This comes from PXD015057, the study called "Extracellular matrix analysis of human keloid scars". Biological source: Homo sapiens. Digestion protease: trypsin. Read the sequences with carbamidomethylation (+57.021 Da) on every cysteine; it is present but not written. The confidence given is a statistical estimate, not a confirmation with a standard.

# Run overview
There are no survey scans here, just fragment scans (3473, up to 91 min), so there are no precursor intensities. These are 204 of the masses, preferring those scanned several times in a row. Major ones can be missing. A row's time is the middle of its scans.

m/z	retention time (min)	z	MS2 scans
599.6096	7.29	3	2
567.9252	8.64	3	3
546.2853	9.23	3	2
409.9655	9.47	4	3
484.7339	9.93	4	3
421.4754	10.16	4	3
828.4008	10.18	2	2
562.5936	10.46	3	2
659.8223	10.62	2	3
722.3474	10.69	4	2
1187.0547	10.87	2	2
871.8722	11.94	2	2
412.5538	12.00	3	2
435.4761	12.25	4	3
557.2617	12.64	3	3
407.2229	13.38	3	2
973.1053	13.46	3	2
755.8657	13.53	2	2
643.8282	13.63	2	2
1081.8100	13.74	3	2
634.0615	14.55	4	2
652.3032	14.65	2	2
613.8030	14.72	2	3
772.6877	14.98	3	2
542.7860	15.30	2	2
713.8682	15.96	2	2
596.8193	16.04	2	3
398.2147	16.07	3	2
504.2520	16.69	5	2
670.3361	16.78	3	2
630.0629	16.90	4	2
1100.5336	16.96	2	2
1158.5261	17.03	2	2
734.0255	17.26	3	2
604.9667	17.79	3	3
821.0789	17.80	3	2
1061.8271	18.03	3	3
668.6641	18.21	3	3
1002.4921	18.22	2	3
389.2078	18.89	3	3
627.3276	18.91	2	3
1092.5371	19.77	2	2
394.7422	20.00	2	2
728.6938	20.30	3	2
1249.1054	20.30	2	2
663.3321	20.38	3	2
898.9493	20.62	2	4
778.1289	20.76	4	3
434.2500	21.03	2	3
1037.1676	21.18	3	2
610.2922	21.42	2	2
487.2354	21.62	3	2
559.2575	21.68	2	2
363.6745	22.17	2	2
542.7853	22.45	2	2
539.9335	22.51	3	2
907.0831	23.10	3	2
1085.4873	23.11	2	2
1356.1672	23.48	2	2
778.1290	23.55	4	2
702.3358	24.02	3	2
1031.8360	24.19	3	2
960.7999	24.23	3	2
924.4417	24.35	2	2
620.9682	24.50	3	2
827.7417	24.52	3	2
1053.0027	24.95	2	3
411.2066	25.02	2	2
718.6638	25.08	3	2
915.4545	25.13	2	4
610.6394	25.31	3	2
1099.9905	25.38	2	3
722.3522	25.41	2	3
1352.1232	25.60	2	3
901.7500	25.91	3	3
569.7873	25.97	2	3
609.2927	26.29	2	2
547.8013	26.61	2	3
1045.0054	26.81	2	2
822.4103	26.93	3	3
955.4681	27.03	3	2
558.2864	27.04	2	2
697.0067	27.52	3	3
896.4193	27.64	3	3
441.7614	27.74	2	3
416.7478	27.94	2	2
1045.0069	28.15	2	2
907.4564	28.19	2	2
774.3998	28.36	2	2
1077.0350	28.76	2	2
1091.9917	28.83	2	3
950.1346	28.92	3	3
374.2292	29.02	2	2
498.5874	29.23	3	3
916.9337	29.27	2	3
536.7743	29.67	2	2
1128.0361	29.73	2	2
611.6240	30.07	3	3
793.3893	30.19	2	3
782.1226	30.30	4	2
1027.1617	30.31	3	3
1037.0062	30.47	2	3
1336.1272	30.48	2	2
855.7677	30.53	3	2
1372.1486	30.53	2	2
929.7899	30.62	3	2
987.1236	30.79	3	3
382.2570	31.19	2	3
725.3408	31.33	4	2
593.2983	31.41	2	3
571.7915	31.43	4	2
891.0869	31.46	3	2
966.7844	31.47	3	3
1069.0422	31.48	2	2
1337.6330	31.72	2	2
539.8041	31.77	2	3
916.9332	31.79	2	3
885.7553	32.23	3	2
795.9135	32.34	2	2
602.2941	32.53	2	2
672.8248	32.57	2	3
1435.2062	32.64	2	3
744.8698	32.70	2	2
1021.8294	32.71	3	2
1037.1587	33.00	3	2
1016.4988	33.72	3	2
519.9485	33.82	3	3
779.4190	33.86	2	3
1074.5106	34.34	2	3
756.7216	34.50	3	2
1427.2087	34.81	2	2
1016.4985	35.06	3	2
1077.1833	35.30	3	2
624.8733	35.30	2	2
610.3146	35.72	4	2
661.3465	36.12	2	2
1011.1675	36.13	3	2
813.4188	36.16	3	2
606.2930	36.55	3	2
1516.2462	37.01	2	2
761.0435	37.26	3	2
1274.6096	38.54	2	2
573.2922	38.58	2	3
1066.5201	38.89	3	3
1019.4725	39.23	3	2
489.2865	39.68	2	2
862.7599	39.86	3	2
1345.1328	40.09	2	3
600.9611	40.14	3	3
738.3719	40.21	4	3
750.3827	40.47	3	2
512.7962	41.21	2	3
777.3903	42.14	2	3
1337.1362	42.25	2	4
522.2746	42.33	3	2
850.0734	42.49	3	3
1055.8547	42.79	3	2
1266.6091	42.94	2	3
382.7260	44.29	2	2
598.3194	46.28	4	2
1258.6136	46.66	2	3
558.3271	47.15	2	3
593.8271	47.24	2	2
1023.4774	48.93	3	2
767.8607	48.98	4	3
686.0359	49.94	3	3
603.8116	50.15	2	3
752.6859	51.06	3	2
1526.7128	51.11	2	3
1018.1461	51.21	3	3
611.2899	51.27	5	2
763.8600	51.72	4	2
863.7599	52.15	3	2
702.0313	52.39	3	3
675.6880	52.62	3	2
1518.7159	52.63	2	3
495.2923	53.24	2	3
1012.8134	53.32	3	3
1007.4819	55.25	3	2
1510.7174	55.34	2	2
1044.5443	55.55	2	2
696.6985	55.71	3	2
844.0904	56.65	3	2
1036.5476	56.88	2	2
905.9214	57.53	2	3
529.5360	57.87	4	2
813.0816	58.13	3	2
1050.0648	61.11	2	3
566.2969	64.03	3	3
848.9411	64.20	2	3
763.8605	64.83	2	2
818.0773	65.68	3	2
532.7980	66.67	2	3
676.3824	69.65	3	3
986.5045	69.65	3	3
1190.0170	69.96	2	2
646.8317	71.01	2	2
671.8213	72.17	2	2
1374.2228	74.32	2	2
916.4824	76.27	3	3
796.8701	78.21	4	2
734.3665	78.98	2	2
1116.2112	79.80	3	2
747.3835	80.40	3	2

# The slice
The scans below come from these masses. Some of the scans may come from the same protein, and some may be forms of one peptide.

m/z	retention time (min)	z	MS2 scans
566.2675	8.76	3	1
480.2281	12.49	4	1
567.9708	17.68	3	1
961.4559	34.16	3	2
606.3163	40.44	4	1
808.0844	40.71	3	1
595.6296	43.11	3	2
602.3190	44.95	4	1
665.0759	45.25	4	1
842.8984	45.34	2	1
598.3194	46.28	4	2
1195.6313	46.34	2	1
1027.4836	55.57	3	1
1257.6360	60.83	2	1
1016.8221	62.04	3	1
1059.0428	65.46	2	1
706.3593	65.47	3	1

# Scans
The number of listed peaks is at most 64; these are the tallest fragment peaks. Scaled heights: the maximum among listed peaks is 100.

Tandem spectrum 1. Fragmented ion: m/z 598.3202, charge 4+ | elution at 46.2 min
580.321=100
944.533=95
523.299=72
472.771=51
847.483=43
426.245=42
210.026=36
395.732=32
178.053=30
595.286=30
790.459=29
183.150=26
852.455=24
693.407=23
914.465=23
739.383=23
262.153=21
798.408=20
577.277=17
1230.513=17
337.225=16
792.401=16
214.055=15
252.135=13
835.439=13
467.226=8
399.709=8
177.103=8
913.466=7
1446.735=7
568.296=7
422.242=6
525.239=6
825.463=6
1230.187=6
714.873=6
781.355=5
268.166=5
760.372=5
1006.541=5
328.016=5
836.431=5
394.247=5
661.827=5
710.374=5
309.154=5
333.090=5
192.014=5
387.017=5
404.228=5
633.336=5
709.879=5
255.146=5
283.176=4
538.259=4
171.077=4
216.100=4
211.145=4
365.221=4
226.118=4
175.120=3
Annotated peaks:
175.120: y1
426.245: y4
523.299: y5
262.153: y5++
580.321: y6
693.407: y7
790.459: y8
395.732: y8++
847.483: y9
944.533: y10
472.771: y10++
252.135: b3
309.154: b4
467.226: b6
595.286: b8
1446.735: b17
255.146: y2-NH3
577.277: b8-H2O
714.873: b17-H2O++
792.401: b19-NH3++
183.150: int LP-CO
211.145: int LP
216.100: int GSA
226.118: int GAP
268.166: int GLP
283.176: int PGK
365.221: int LPGP
422.242: int PGPIG
Ranking:
1) GPPGSAGAPGKDGLNGLPGPIGPPGPR - high
From: Collagen alpha-1(I) chain (COL1A1, P02452)

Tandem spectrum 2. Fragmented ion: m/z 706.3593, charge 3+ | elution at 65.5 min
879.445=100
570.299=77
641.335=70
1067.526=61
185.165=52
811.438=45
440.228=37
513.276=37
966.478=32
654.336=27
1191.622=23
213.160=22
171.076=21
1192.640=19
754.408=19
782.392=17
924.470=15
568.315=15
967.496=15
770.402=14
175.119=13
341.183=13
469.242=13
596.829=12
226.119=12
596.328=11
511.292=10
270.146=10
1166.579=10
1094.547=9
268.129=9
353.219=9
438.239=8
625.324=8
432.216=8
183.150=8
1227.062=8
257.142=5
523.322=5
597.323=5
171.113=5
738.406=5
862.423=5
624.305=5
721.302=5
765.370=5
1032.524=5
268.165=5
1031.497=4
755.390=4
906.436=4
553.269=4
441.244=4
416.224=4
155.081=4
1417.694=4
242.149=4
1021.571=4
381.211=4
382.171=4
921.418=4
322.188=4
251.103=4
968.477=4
Annotated peaks:
175.119: y1
322.188: y2
654.336: y5
782.392: y6
879.445: y7
440.228: y7++
966.478: y8
1067.526: y9
213.160: b2
765.370: y6-NH3
862.423: y7-NH3
770.402: b9-H2O
185.165: a2
171.113: int VA
226.119: int PQ
251.103: int SY
Ranking:
1) VISSGSVASYVTSPQGFQFR - very high
From: Basement membrane-specific heparan sulfate proteoglycan core protein (HSPG2, P98160)

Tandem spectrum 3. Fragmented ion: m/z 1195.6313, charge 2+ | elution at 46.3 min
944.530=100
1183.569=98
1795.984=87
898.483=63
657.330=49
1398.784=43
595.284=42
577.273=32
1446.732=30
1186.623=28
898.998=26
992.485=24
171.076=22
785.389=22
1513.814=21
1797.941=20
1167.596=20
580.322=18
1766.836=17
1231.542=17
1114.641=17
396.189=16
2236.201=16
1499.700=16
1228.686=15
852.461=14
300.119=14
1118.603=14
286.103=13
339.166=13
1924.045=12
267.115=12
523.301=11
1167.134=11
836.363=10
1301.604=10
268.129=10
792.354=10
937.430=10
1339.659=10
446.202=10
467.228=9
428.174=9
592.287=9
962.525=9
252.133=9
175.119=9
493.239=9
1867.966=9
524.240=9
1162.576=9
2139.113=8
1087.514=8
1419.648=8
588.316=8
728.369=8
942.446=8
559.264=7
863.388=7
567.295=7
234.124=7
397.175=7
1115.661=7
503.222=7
The same neutral mass as scan 1, in a different charge state and at about the same time. Recurring here: scan 1's b3, b6, b8, b17, y1, y5, y6 and y10.
Annotated peaks:
175.119: y1
523.301: y5
580.322: y6
944.530: y10
1114.641: y12
1228.686: y13
1398.784: y15
1513.814: y16
1795.984: y19
898.483: y19++
1924.045: y21
962.525: y21++
2139.113: y24
2236.201: y25
1118.603: y25++
1167.134: y26++
252.133: b3
396.189: b5
467.228: b6
524.240: b7
595.284: b8
992.485: b12
1162.576: b14
1446.732: b17
1867.966: b22
234.124: b3-H2O
577.273: b8-H2O
1186.623: precursor-H2O++
339.166: int PPGS
Ranking:
1) GPPGSAGAPGKDGLNGLPGPIGPPGPR - very high
From: Collagen alpha-1(I) chain (COL1A1, P02452)

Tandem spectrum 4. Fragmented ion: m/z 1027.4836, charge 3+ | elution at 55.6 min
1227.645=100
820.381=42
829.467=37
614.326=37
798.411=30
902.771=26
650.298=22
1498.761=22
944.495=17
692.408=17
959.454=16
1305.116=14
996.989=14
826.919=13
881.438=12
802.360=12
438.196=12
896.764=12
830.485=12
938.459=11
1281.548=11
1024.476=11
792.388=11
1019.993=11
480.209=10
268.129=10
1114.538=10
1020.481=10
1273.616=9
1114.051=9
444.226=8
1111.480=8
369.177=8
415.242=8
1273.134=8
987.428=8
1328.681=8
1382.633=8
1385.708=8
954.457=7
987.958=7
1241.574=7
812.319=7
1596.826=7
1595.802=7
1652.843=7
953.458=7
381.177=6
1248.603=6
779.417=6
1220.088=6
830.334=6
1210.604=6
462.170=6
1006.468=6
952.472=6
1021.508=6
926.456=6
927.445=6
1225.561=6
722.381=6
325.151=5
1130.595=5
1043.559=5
Annotated peaks:
692.408: y6
829.467: y7
415.242: y7++
944.495: y8
1043.559: y9
1130.595: y10
1227.645: y11
614.326: y11++
1328.681: y12
1385.708: y13
1498.761: y14
1595.802: y15
798.411: y15++
1652.843: y16
826.919: y16++
1114.051: y22++
1220.088: y24++
1248.603: y25++
1305.116: y26++
959.454: y29+++
1024.476: b11
1210.604: y11-NH3
1019.993: y20-H2O++
1020.481: y20-NH3++
1006.468: b11-H2O
268.129: int P(+15.99)GP
325.151: int GPP(+15.99)G
369.177: int PP(+15.99)GT
381.177: int P(+15.99)GPP(+15.99)
438.196: int P(+15.99)GPP(+15.99)G
480.209: int PP(+15.99)GPD
Ranking:
1) GFP(+15.99)GPP(+15.99)GPDGLP(+15.99)GSM(+15.99)GPP(+15.99)GTPSVDHGFLVTR - moderate
From: Collagen alpha-1(IV) chain (COL4A1, P02462), if the peptide is right

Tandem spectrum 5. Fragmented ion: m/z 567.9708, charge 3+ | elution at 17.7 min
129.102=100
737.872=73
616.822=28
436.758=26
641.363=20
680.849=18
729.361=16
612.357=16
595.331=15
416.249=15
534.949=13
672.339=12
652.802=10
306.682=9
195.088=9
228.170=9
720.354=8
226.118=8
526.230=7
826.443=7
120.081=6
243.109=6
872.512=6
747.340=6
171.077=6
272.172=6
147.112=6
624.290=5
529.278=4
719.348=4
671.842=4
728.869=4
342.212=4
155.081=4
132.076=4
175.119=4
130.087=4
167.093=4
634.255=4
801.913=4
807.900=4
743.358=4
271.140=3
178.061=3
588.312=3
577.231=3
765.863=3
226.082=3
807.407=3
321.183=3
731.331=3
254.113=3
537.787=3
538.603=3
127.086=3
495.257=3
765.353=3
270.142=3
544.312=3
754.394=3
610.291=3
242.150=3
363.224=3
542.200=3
Annotated peaks:
175.119: y1
272.172: y2
612.357: y5
306.682: y5++
363.224: y6++
872.512: y7
436.758: y7++
537.787: y9++
588.312: y10++
616.822: y11++
680.849: y12++
737.872: y13++
801.913: y14++
534.949: y14+++
228.170: b2
342.212: b3
595.331: y5-NH3
529.278: y9-NH3++
671.842: y12-H2O++
672.339: y12-NH3++
728.869: y13-H2O++
729.361: y13-NH3++
243.109: int NQ
120.081: immonium F
Ranking:
1) VKNQGTSDFLPSRPR - very high
From: Protein-lysine 6-oxidase (LOX, P28300)

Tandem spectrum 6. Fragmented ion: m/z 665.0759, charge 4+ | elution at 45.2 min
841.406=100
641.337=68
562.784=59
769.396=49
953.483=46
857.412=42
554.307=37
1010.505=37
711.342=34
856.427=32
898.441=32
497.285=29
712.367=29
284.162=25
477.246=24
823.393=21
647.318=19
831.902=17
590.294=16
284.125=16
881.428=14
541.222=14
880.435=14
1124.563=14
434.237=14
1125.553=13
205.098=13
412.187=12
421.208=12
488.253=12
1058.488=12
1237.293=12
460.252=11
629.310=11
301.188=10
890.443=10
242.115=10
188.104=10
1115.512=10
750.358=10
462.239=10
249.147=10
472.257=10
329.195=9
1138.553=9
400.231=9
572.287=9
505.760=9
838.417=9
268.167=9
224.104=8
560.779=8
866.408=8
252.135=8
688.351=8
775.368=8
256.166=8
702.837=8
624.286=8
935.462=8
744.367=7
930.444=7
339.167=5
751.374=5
Annotated peaks:
329.195: y3
400.231: y4
497.285: y5
249.147: y5++
554.307: y6
641.337: y7
712.367: y8
769.396: y9
856.427: y10
953.483: y11
477.246: y11++
1010.505: y12
505.760: y12++
1138.553: y13
711.342: y16++
831.902: y19++
880.435: y20++
205.098: b2
462.239: b5
590.294: b6
647.318: b7
744.367: b8
898.441: b10
751.374: y9-H2O
838.417: y10-H2O
935.462: y11-H2O
560.779: y13-H2O++
702.837: y16-NH3++
823.393: y19-NH3++
572.287: b6-H2O
629.310: b7-H2O
881.428: b10-NH3
224.104: int PGS-H2O
242.115: int PGS
252.135: int GPP
284.125: int PGE
339.167: int PPGS
412.187: int PGEQ
Ranking:
1) GFSGLQGPPGPPGSPGEQGPSGASGPAGPR - very high
From: Collagen alpha-1(I) chain (COL1A1, P02452)

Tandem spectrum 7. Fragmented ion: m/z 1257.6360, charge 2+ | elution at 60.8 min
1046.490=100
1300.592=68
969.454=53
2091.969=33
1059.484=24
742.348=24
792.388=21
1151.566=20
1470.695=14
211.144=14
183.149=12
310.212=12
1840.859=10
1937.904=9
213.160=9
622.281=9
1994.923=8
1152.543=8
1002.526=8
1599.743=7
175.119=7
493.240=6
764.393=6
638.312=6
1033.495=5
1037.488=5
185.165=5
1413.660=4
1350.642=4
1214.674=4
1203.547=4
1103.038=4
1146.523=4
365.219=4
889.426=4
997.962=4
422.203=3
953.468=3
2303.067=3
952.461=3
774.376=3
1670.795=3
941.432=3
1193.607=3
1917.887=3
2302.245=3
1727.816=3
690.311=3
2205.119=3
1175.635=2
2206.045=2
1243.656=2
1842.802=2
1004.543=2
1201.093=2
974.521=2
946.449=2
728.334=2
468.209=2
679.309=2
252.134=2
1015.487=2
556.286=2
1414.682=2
Annotated peaks:
175.119: y1
742.348: y7
889.426: y8
946.449: y9
1059.484: y10
1146.523: y11
1203.547: y12
1300.592: y13
1413.660: y14
1470.695: y15
1599.743: y16
1670.795: y17
1727.816: y18
1840.859: y19
1937.904: y20
969.454: y20++
1994.923: y21
997.962: y21++
2091.969: y22
1046.490: y22++
1103.038: y23++
1151.566: y24++
1201.093: y25++
213.160: b2
310.212: b3
1214.674: b13
1037.488: y22-H2O++
185.165: a2
183.149: int PL-CO
211.144: int PL
252.134: int PGP
365.219: int PLPG
422.203: int PGPP(+15.99)G
468.209: int PP(+15.99)GAE
493.240: int PGPP(+15.99)GA
Ranking:
1) IVPLPGPP(+15.99)GAEGLPGSP(+15.99)GFP(+15.99)GPQGDR - moderate
From: Collagen alpha-1(IV) chain (COL4A1, P02462), if the peptide is right

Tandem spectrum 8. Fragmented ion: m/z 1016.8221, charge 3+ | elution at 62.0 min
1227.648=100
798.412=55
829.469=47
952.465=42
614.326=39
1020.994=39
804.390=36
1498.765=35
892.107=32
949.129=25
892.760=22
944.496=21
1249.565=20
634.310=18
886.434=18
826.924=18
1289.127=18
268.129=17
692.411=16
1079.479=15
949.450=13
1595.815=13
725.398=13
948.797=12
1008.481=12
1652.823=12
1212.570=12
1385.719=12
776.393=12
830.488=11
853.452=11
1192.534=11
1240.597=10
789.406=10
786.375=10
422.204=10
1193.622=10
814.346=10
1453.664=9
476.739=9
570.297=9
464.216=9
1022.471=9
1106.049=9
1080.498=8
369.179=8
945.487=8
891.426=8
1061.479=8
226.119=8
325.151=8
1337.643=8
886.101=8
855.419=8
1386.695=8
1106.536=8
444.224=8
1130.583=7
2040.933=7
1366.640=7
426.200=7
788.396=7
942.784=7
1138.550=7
Annotated peaks:
692.411: y6
829.469: y7
944.496: y8
1227.648: y11
614.326: y11++
1385.719: y13
1498.765: y14
1595.815: y15
798.412: y15++
826.924: y16++
1020.994: y20++
1106.049: y22++
1240.597: y25++
1289.127: y26++
1337.643: y27++
948.797: y29+++
1008.481: b11
789.406: y15-H2O++
268.129: int P(+15.99)GP
325.151: int GPP(+15.99)G
369.179: int PP(+15.99)GT
422.204: int P(+15.99)GPPG
464.216: int PPGPD
949.129: y29+++ iso1
Ranking:
1) GFP(+15.99)GPPGPDGLP(+15.99)GSMGPP(+15.99)GTPSVDHGFLVTR - moderate
From: Collagen alpha-1(IV) chain (COL4A1, P02462), if the peptide is right

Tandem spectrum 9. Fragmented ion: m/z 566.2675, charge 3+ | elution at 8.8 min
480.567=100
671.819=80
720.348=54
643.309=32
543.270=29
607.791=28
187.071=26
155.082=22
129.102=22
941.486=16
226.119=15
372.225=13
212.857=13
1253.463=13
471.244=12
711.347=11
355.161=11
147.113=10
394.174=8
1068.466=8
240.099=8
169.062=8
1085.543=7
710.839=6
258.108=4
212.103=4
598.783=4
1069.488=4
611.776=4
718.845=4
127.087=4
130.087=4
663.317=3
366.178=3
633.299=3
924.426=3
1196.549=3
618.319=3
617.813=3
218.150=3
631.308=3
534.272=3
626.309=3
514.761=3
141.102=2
Annotated peaks:
147.113: y1
218.150: y2
372.225: y4
631.308: y7
941.486: y10
471.244: y10++
514.761: y11++
1085.543: y12
543.270: y12++
607.791: y13++
643.309: y14++
671.819: y15++
720.348: y16++
480.567: y16+++
187.071: b2
258.108: b3
355.161: b4
129.102: y1-H2O
130.087: y1-NH3
534.272: y12-H2O++
598.783: y13-H2O++
663.317: y15-NH3++
711.347: y16-H2O++
169.062: b2-H2O
240.099: b3-H2O
394.174: b5-H2O
127.087: int PG-CO
155.082: int PG
226.119: int GAP
Ranking:
1) EGAPGAEGSPGRDGSPGAK - very high
From: Collagen alpha-1(I) chain (COL1A1, P02452)

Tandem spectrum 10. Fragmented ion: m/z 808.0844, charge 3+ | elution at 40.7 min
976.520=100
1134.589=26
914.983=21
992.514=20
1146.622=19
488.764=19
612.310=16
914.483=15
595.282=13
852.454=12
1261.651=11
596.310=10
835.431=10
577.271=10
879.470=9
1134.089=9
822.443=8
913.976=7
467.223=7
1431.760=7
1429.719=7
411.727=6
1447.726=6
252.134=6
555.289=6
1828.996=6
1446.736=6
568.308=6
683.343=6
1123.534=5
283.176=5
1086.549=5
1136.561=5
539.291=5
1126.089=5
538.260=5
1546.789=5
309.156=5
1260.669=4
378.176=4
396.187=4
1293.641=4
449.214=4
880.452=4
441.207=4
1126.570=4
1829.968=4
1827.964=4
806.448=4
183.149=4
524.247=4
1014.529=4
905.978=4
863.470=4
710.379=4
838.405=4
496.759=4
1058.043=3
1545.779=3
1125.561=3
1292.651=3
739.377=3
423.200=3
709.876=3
Relative to scan 1, this peptide measures about 31.98 Da heavier. The peaks in common include scan 1's b3, b4, b6, b8 and b17. Moved by the same mass, divided by the ion's charge: that scan's y5 to 555.289, y6 to 612.310, y8 to 822.443, y8++ to 411.727, y9 to 879.470.
Annotated peaks:
555.289: y5
612.310: y6
822.443: y8
411.727: y8++
879.470: y9
976.520: y10
488.764: y10++
1146.622: y12
1260.669: y13
1827.964: y19
914.483: y19++
1134.589: y25++
252.134: b3
309.156: b4
396.187: b5
467.223: b6
524.247: b7
595.282: b8
1446.736: b17
905.978: b21++
441.207: y4-NH3
538.260: y5-NH3
1126.089: y25-NH3++
378.176: b5-H2O
449.214: b6-H2O
577.271: b8-H2O
1429.719: b17-NH3
283.176: int PGK
568.308: int PGKDGL
914.983: y19++ iso1
Ranking:
1) GPPGSAGAPGKDGLNGLPGPIGPP(+15.99)GP(+15.99)R - low
2) GPPGSAGAPGKDGLNGLPGPIGP(+15.99)P(+15.99)GPR - very low
Too few site-determining ions to place the modification firmly.
From: Collagen alpha-1(I) chain (COL1A1, P02452), if the peptide is right

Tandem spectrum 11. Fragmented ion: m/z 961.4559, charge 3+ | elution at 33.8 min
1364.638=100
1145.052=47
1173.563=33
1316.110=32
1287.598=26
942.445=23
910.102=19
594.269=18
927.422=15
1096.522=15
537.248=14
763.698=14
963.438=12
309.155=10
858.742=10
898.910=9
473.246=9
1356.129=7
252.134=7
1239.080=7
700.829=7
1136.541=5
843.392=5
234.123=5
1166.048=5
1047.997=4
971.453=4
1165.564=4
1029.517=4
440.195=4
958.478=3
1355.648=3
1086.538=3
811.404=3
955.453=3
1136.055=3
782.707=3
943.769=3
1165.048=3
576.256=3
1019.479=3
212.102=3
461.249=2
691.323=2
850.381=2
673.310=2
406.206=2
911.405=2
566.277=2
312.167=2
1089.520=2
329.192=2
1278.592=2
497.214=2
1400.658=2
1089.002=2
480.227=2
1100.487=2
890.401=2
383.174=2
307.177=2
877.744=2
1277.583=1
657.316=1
Annotated peaks:
329.192: y3
473.246: y5
843.392: y9
971.453: y11
1100.487: y12
657.316: y14++
1400.658: y15
700.829: y15++
850.381: y18++
898.910: y19++
927.422: y20++
1019.479: y22++
1047.997: y23++
1096.522: y24++
1145.052: y25++
1173.563: y26++
1239.080: y27++
1287.598: y28++
1316.110: y29++
877.744: y29+++
1364.638: y30++
942.445: y31+++
252.134: b3
309.155: b4
406.206: b5
537.248: b6
594.269: b7
691.323: b8
958.478: b11
1029.517: b12
1086.538: b13
1277.583: b29++
312.167: y3-NH3
890.401: y19-NH3++
1136.541: y25-NH3++
1165.048: y26-NH3++
1278.592: y28-H2O++
1355.648: y30-H2O++
1356.129: y30-NH3++
234.123: b3-H2O
576.256: b7-H2O
673.310: b8-H2O
566.277: a7
955.453: precursor-H2O+++
383.174: int PGPM
440.195: int PGPMG
480.227: int PPGPM
Ranking:
1) GPPGPMGPPGLAGPP(+15.99)GESGREGAP(+15.99)GAEGSPGR - moderate
From: Collagen alpha-1(I) chain (COL1A1, P02452), if the peptide is right

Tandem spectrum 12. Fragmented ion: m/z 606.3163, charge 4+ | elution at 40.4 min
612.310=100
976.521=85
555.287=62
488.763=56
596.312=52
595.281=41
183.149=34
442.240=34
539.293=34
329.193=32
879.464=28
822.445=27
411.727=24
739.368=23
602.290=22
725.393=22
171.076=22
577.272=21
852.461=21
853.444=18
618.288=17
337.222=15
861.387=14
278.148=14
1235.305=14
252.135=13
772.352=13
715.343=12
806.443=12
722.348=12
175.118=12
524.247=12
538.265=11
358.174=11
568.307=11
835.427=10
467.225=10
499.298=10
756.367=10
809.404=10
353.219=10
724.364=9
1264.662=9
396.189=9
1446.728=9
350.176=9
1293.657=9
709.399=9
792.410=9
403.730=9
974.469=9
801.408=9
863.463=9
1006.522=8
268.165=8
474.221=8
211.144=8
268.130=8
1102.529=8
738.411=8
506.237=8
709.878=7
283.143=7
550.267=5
Compared with scan 1, this peptide measures about 31.98 Da heavier. Shared peaks include that scan's b3, b6, b8, b17 and y1. Moved by the same mass, divided by the ion's charge: that scan's y5 to 555.287, y5++ to 278.148, y6 to 612.310, y7 to 725.393, y8 to 822.445.
Annotated peaks:
175.118: y1
329.193: y3
442.240: y4
555.287: y5
278.148: y5++
612.310: y6
725.393: y7
822.445: y8
411.727: y8++
879.464: y9
976.521: y10
488.763: y10++
252.135: b3
396.189: b5
467.225: b6
524.247: b7
595.281: b8
1446.728: b17
538.265: y5-NH3
506.237: b7-H2O
577.272: b8-H2O
974.469: b12-H2O
171.076: int GP(+15.99)
183.149: int LP-CO
211.144: int LP
268.130: int P(+15.99)GP
268.165: int GLP
358.174: int GKDG
568.307: int PGKDGL
Ranking:
1) GPPGSAGAPGKDGLNGLPGPIGP(+15.99)P(+15.99)GPR - moderate
From: Collagen alpha-1(I) chain (COL1A1, P02452), if the peptide is right

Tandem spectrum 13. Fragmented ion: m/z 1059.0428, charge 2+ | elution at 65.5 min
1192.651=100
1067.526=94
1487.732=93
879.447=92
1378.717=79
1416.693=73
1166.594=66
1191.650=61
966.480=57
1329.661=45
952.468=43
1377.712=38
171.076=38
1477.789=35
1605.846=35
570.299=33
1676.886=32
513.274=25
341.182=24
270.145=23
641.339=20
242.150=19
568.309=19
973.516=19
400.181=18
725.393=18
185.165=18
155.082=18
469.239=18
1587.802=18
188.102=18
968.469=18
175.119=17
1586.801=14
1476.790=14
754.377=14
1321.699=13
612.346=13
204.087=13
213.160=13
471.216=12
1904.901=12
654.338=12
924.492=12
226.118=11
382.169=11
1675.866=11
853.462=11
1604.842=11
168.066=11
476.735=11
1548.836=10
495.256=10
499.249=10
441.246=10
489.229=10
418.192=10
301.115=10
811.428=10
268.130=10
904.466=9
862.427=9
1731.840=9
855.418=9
Same neutral mass as scan 2, in a different charge state and at about the same time. The peaks in common include scan 2's b2, y1, y5, y7, y8 and y9.
Annotated peaks:
175.119: y1
654.338: y5
879.447: y7
966.480: y8
1067.526: y9
1166.594: y10
1329.661: y11
1416.693: y12
1487.732: y13
1586.801: y14
1904.901: y18
213.160: b2
862.427: y7-NH3
185.165: a2
1587.802: y14 iso1
Ranking:
1) VISSGSVASYVTSPQGFQFR - high
From: Basement membrane-specific heparan sulfate proteoglycan core protein (HSPG2, P98160)

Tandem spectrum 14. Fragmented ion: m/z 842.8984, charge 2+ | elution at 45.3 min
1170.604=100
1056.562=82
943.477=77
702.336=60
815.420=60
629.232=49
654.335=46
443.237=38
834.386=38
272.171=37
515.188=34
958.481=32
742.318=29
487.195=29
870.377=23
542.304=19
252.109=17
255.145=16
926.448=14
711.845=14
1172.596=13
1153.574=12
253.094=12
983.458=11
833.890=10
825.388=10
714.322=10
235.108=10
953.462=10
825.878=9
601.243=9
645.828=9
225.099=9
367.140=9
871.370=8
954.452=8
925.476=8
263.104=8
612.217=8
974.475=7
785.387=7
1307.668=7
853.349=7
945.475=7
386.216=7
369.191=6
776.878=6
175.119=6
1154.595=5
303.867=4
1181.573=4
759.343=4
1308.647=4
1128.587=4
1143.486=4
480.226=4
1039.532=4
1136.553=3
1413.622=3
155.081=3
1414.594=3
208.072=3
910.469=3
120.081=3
Annotated peaks:
175.119: y1
272.171: y2
386.216: y3
443.237: y4
542.304: y5
702.336: y6
815.420: y7
943.477: y8
1056.562: y9
1170.604: y10
1307.668: y11
654.335: y11++
711.845: y12++
785.387: y13++
263.104: b2
515.188: b4
629.232: b5
742.318: b6
870.377: b7
983.458: b8
1143.486: b9
1413.622: b12
255.145: y2-NH3
369.191: y3-NH3
926.448: y8-NH3
1039.532: y9-NH3
1153.574: y10-NH3
645.828: y11-NH3++
853.349: b7-NH3
235.108: a2
487.195: a4
714.322: a6
833.890: precursor-H2O++
834.386: precursor-NH3++
225.099: int DH-CO
252.109: int HN
253.094: int DH
120.081: immonium F
Ranking:
1) DFDHNLQLCVGNPR - very high
From: Chymase (CMA1, P23946)

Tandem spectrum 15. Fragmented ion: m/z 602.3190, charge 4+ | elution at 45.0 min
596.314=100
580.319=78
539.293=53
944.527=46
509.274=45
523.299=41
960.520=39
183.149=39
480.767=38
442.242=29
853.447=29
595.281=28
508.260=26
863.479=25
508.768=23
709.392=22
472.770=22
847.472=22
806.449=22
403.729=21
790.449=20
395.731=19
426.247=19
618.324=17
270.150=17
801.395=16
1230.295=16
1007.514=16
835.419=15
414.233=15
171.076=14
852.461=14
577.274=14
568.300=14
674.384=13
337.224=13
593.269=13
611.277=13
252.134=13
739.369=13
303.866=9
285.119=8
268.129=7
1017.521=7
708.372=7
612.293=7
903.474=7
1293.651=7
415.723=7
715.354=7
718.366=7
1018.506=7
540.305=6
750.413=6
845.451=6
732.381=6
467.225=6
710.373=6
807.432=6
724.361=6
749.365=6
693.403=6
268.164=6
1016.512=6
Annotated peaks:
442.242: y4
539.293: y5
270.150: y5++
596.314: y6
709.392: y7
806.449: y8
403.729: y8++
863.479: y9
960.520: y10
480.767: y10++
252.134: b3
467.225: b6
595.281: b8
749.365: b10
577.274: b8-H2O
715.354: b17-NH3++
268.129: int GPP(+15.99)
268.164: int GLP
414.233: int KDGL
Ranking:
1) GPPGSAGAPGKDGLNGLPGPIGPP(+15.99)GPR - very low
From: Collagen alpha-1(I) chain (COL1A1, P02452), if the peptide is right

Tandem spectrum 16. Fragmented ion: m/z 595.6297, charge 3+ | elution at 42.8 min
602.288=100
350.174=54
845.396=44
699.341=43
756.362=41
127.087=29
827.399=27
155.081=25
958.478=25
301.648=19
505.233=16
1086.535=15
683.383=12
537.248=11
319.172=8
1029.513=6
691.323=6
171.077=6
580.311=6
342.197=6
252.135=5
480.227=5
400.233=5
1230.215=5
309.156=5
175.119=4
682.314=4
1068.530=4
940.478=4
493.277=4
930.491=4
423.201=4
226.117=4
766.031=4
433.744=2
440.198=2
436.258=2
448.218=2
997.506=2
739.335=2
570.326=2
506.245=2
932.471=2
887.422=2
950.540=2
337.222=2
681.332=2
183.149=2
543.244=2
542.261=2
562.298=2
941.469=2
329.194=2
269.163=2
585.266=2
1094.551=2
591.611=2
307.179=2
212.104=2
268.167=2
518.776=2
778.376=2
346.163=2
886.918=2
Annotated peaks:
175.119: y1
319.172: y3
448.218: y4
505.233: y5
602.288: y6
301.648: y6++
699.341: y7
350.174: y7++
756.362: y8
827.399: y9
940.478: y10
997.506: y11
1094.551: y12
155.081: b2
252.135: b3
309.156: b4
537.248: b6
691.323: b8
845.396: b10
958.478: b11
1029.513: b12
1086.535: b13
585.266: y6-NH3
681.332: y7-H2O
682.314: y7-NH3
739.335: y8-NH3
1068.530: b13-H2O
127.087: a2
930.491: a11
226.117: int AGP
268.167: int PGL
440.198: int PGPMG
480.227: int PPGPM
493.277: int PPGLAG
Ranking:
1) GPPGPMGPPGLAGPPGESGR - very high
From: Collagen alpha-1(I) chain (COL1A1, P02452)

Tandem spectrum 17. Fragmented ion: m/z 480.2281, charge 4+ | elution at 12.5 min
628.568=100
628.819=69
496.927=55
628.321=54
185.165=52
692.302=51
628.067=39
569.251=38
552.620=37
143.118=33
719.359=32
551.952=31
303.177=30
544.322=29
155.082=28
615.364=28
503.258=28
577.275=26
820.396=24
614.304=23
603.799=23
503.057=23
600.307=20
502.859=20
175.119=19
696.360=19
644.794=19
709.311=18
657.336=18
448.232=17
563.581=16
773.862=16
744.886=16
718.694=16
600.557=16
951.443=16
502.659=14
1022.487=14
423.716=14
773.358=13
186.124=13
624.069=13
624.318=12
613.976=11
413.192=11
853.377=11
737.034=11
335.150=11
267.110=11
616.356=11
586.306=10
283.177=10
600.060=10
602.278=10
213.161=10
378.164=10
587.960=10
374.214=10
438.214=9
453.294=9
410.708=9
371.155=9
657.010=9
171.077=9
Annotated peaks:
175.119: y1
335.150: y2
448.232: y3
577.275: y4
692.302: y5
820.396: y6
410.708: y6++
951.443: y7
1022.487: y8
644.794: y10++
709.311: y11++
773.358: y12++
853.377: y13++
569.251: y13+++
602.278: y14+++
213.161: b2
185.165: a2
773.862: y12++ iso1
Ranking:
1) LVCKEHEAMKDELCR - very high
From: Microfibrillar-associated protein 5 (MFAP5, Q13361)

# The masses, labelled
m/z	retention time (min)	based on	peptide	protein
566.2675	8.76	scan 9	EGAPGAEGSPGRDGSPGAK	COL1A1
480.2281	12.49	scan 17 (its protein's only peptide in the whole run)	LVCKEHEAMKDELCR	MFAP5 (rests on one peptide)
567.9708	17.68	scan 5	VKNQGTSDFLPSRPR	LOX
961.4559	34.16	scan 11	GPPGPMGPPGLAGPP(+15.99)GESGREGAP(+15.99)GAEGSPGR (uncertain)	COL1A1, if the peptide is right
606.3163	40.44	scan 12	GPPGSAGAPGKDGLNGLPGPIGP(+15.99)P(+15.99)GPR (uncertain)	COL1A1, if the peptide is right
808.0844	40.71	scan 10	GPPGSAGAPGKDGLNGLPGPIGPP(+15.99)GP(+15.99)R (uncertain)	COL1A1, if the peptide is right
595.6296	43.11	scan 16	GPPGPMGPPGLAGPPGESGR	COL1A1
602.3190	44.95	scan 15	GPPGSAGAPGKDGLNGLPGPIGPP(+15.99)GPR (only a guess)	COL1A1, if the peptide is right
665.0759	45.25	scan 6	GFSGLQGPPGPPGSPGEQGPSGASGPAGPR	COL1A1
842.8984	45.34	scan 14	DFDHNLQLCVGNPR	CMA1
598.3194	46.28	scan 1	GPPGSAGAPGKDGLNGLPGPIGPPGPR	COL1A1
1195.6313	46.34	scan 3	GPPGSAGAPGKDGLNGLPGPIGPPGPR	COL1A1
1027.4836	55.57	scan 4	GFP(+15.99)GPP(+15.99)GPDGLP(+15.99)GSM(+15.99)GPP(+15.99)GTPSVDHGFLVTR (uncertain)	COL4A1, if the peptide is right
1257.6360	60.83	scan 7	IVPLPGPP(+15.99)GAEGLPGSP(+15.99)GFP(+15.99)GPQGDR (uncertain)	COL4A1, if the peptide is right
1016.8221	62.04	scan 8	GFP(+15.99)GPPGPDGLP(+15.99)GSMGPP(+15.99)GTPSVDHGFLVTR (uncertain)	COL4A1, if the peptide is right
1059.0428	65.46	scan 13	VISSGSVASYVTSPQGFQFR	HSPG2
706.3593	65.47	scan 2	VISSGSVASYVTSPQGFQFR	HSPG2

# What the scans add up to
- Scans 1, 3, 6, 9 and 16: 4 peptides of Collagen alpha-1(I) chain (COL1A1, P02452). These scans cover residues 995-1033 and 1112-1168 of its 1464 residues. Scans 10, 11, 12 and 15 may belong here too.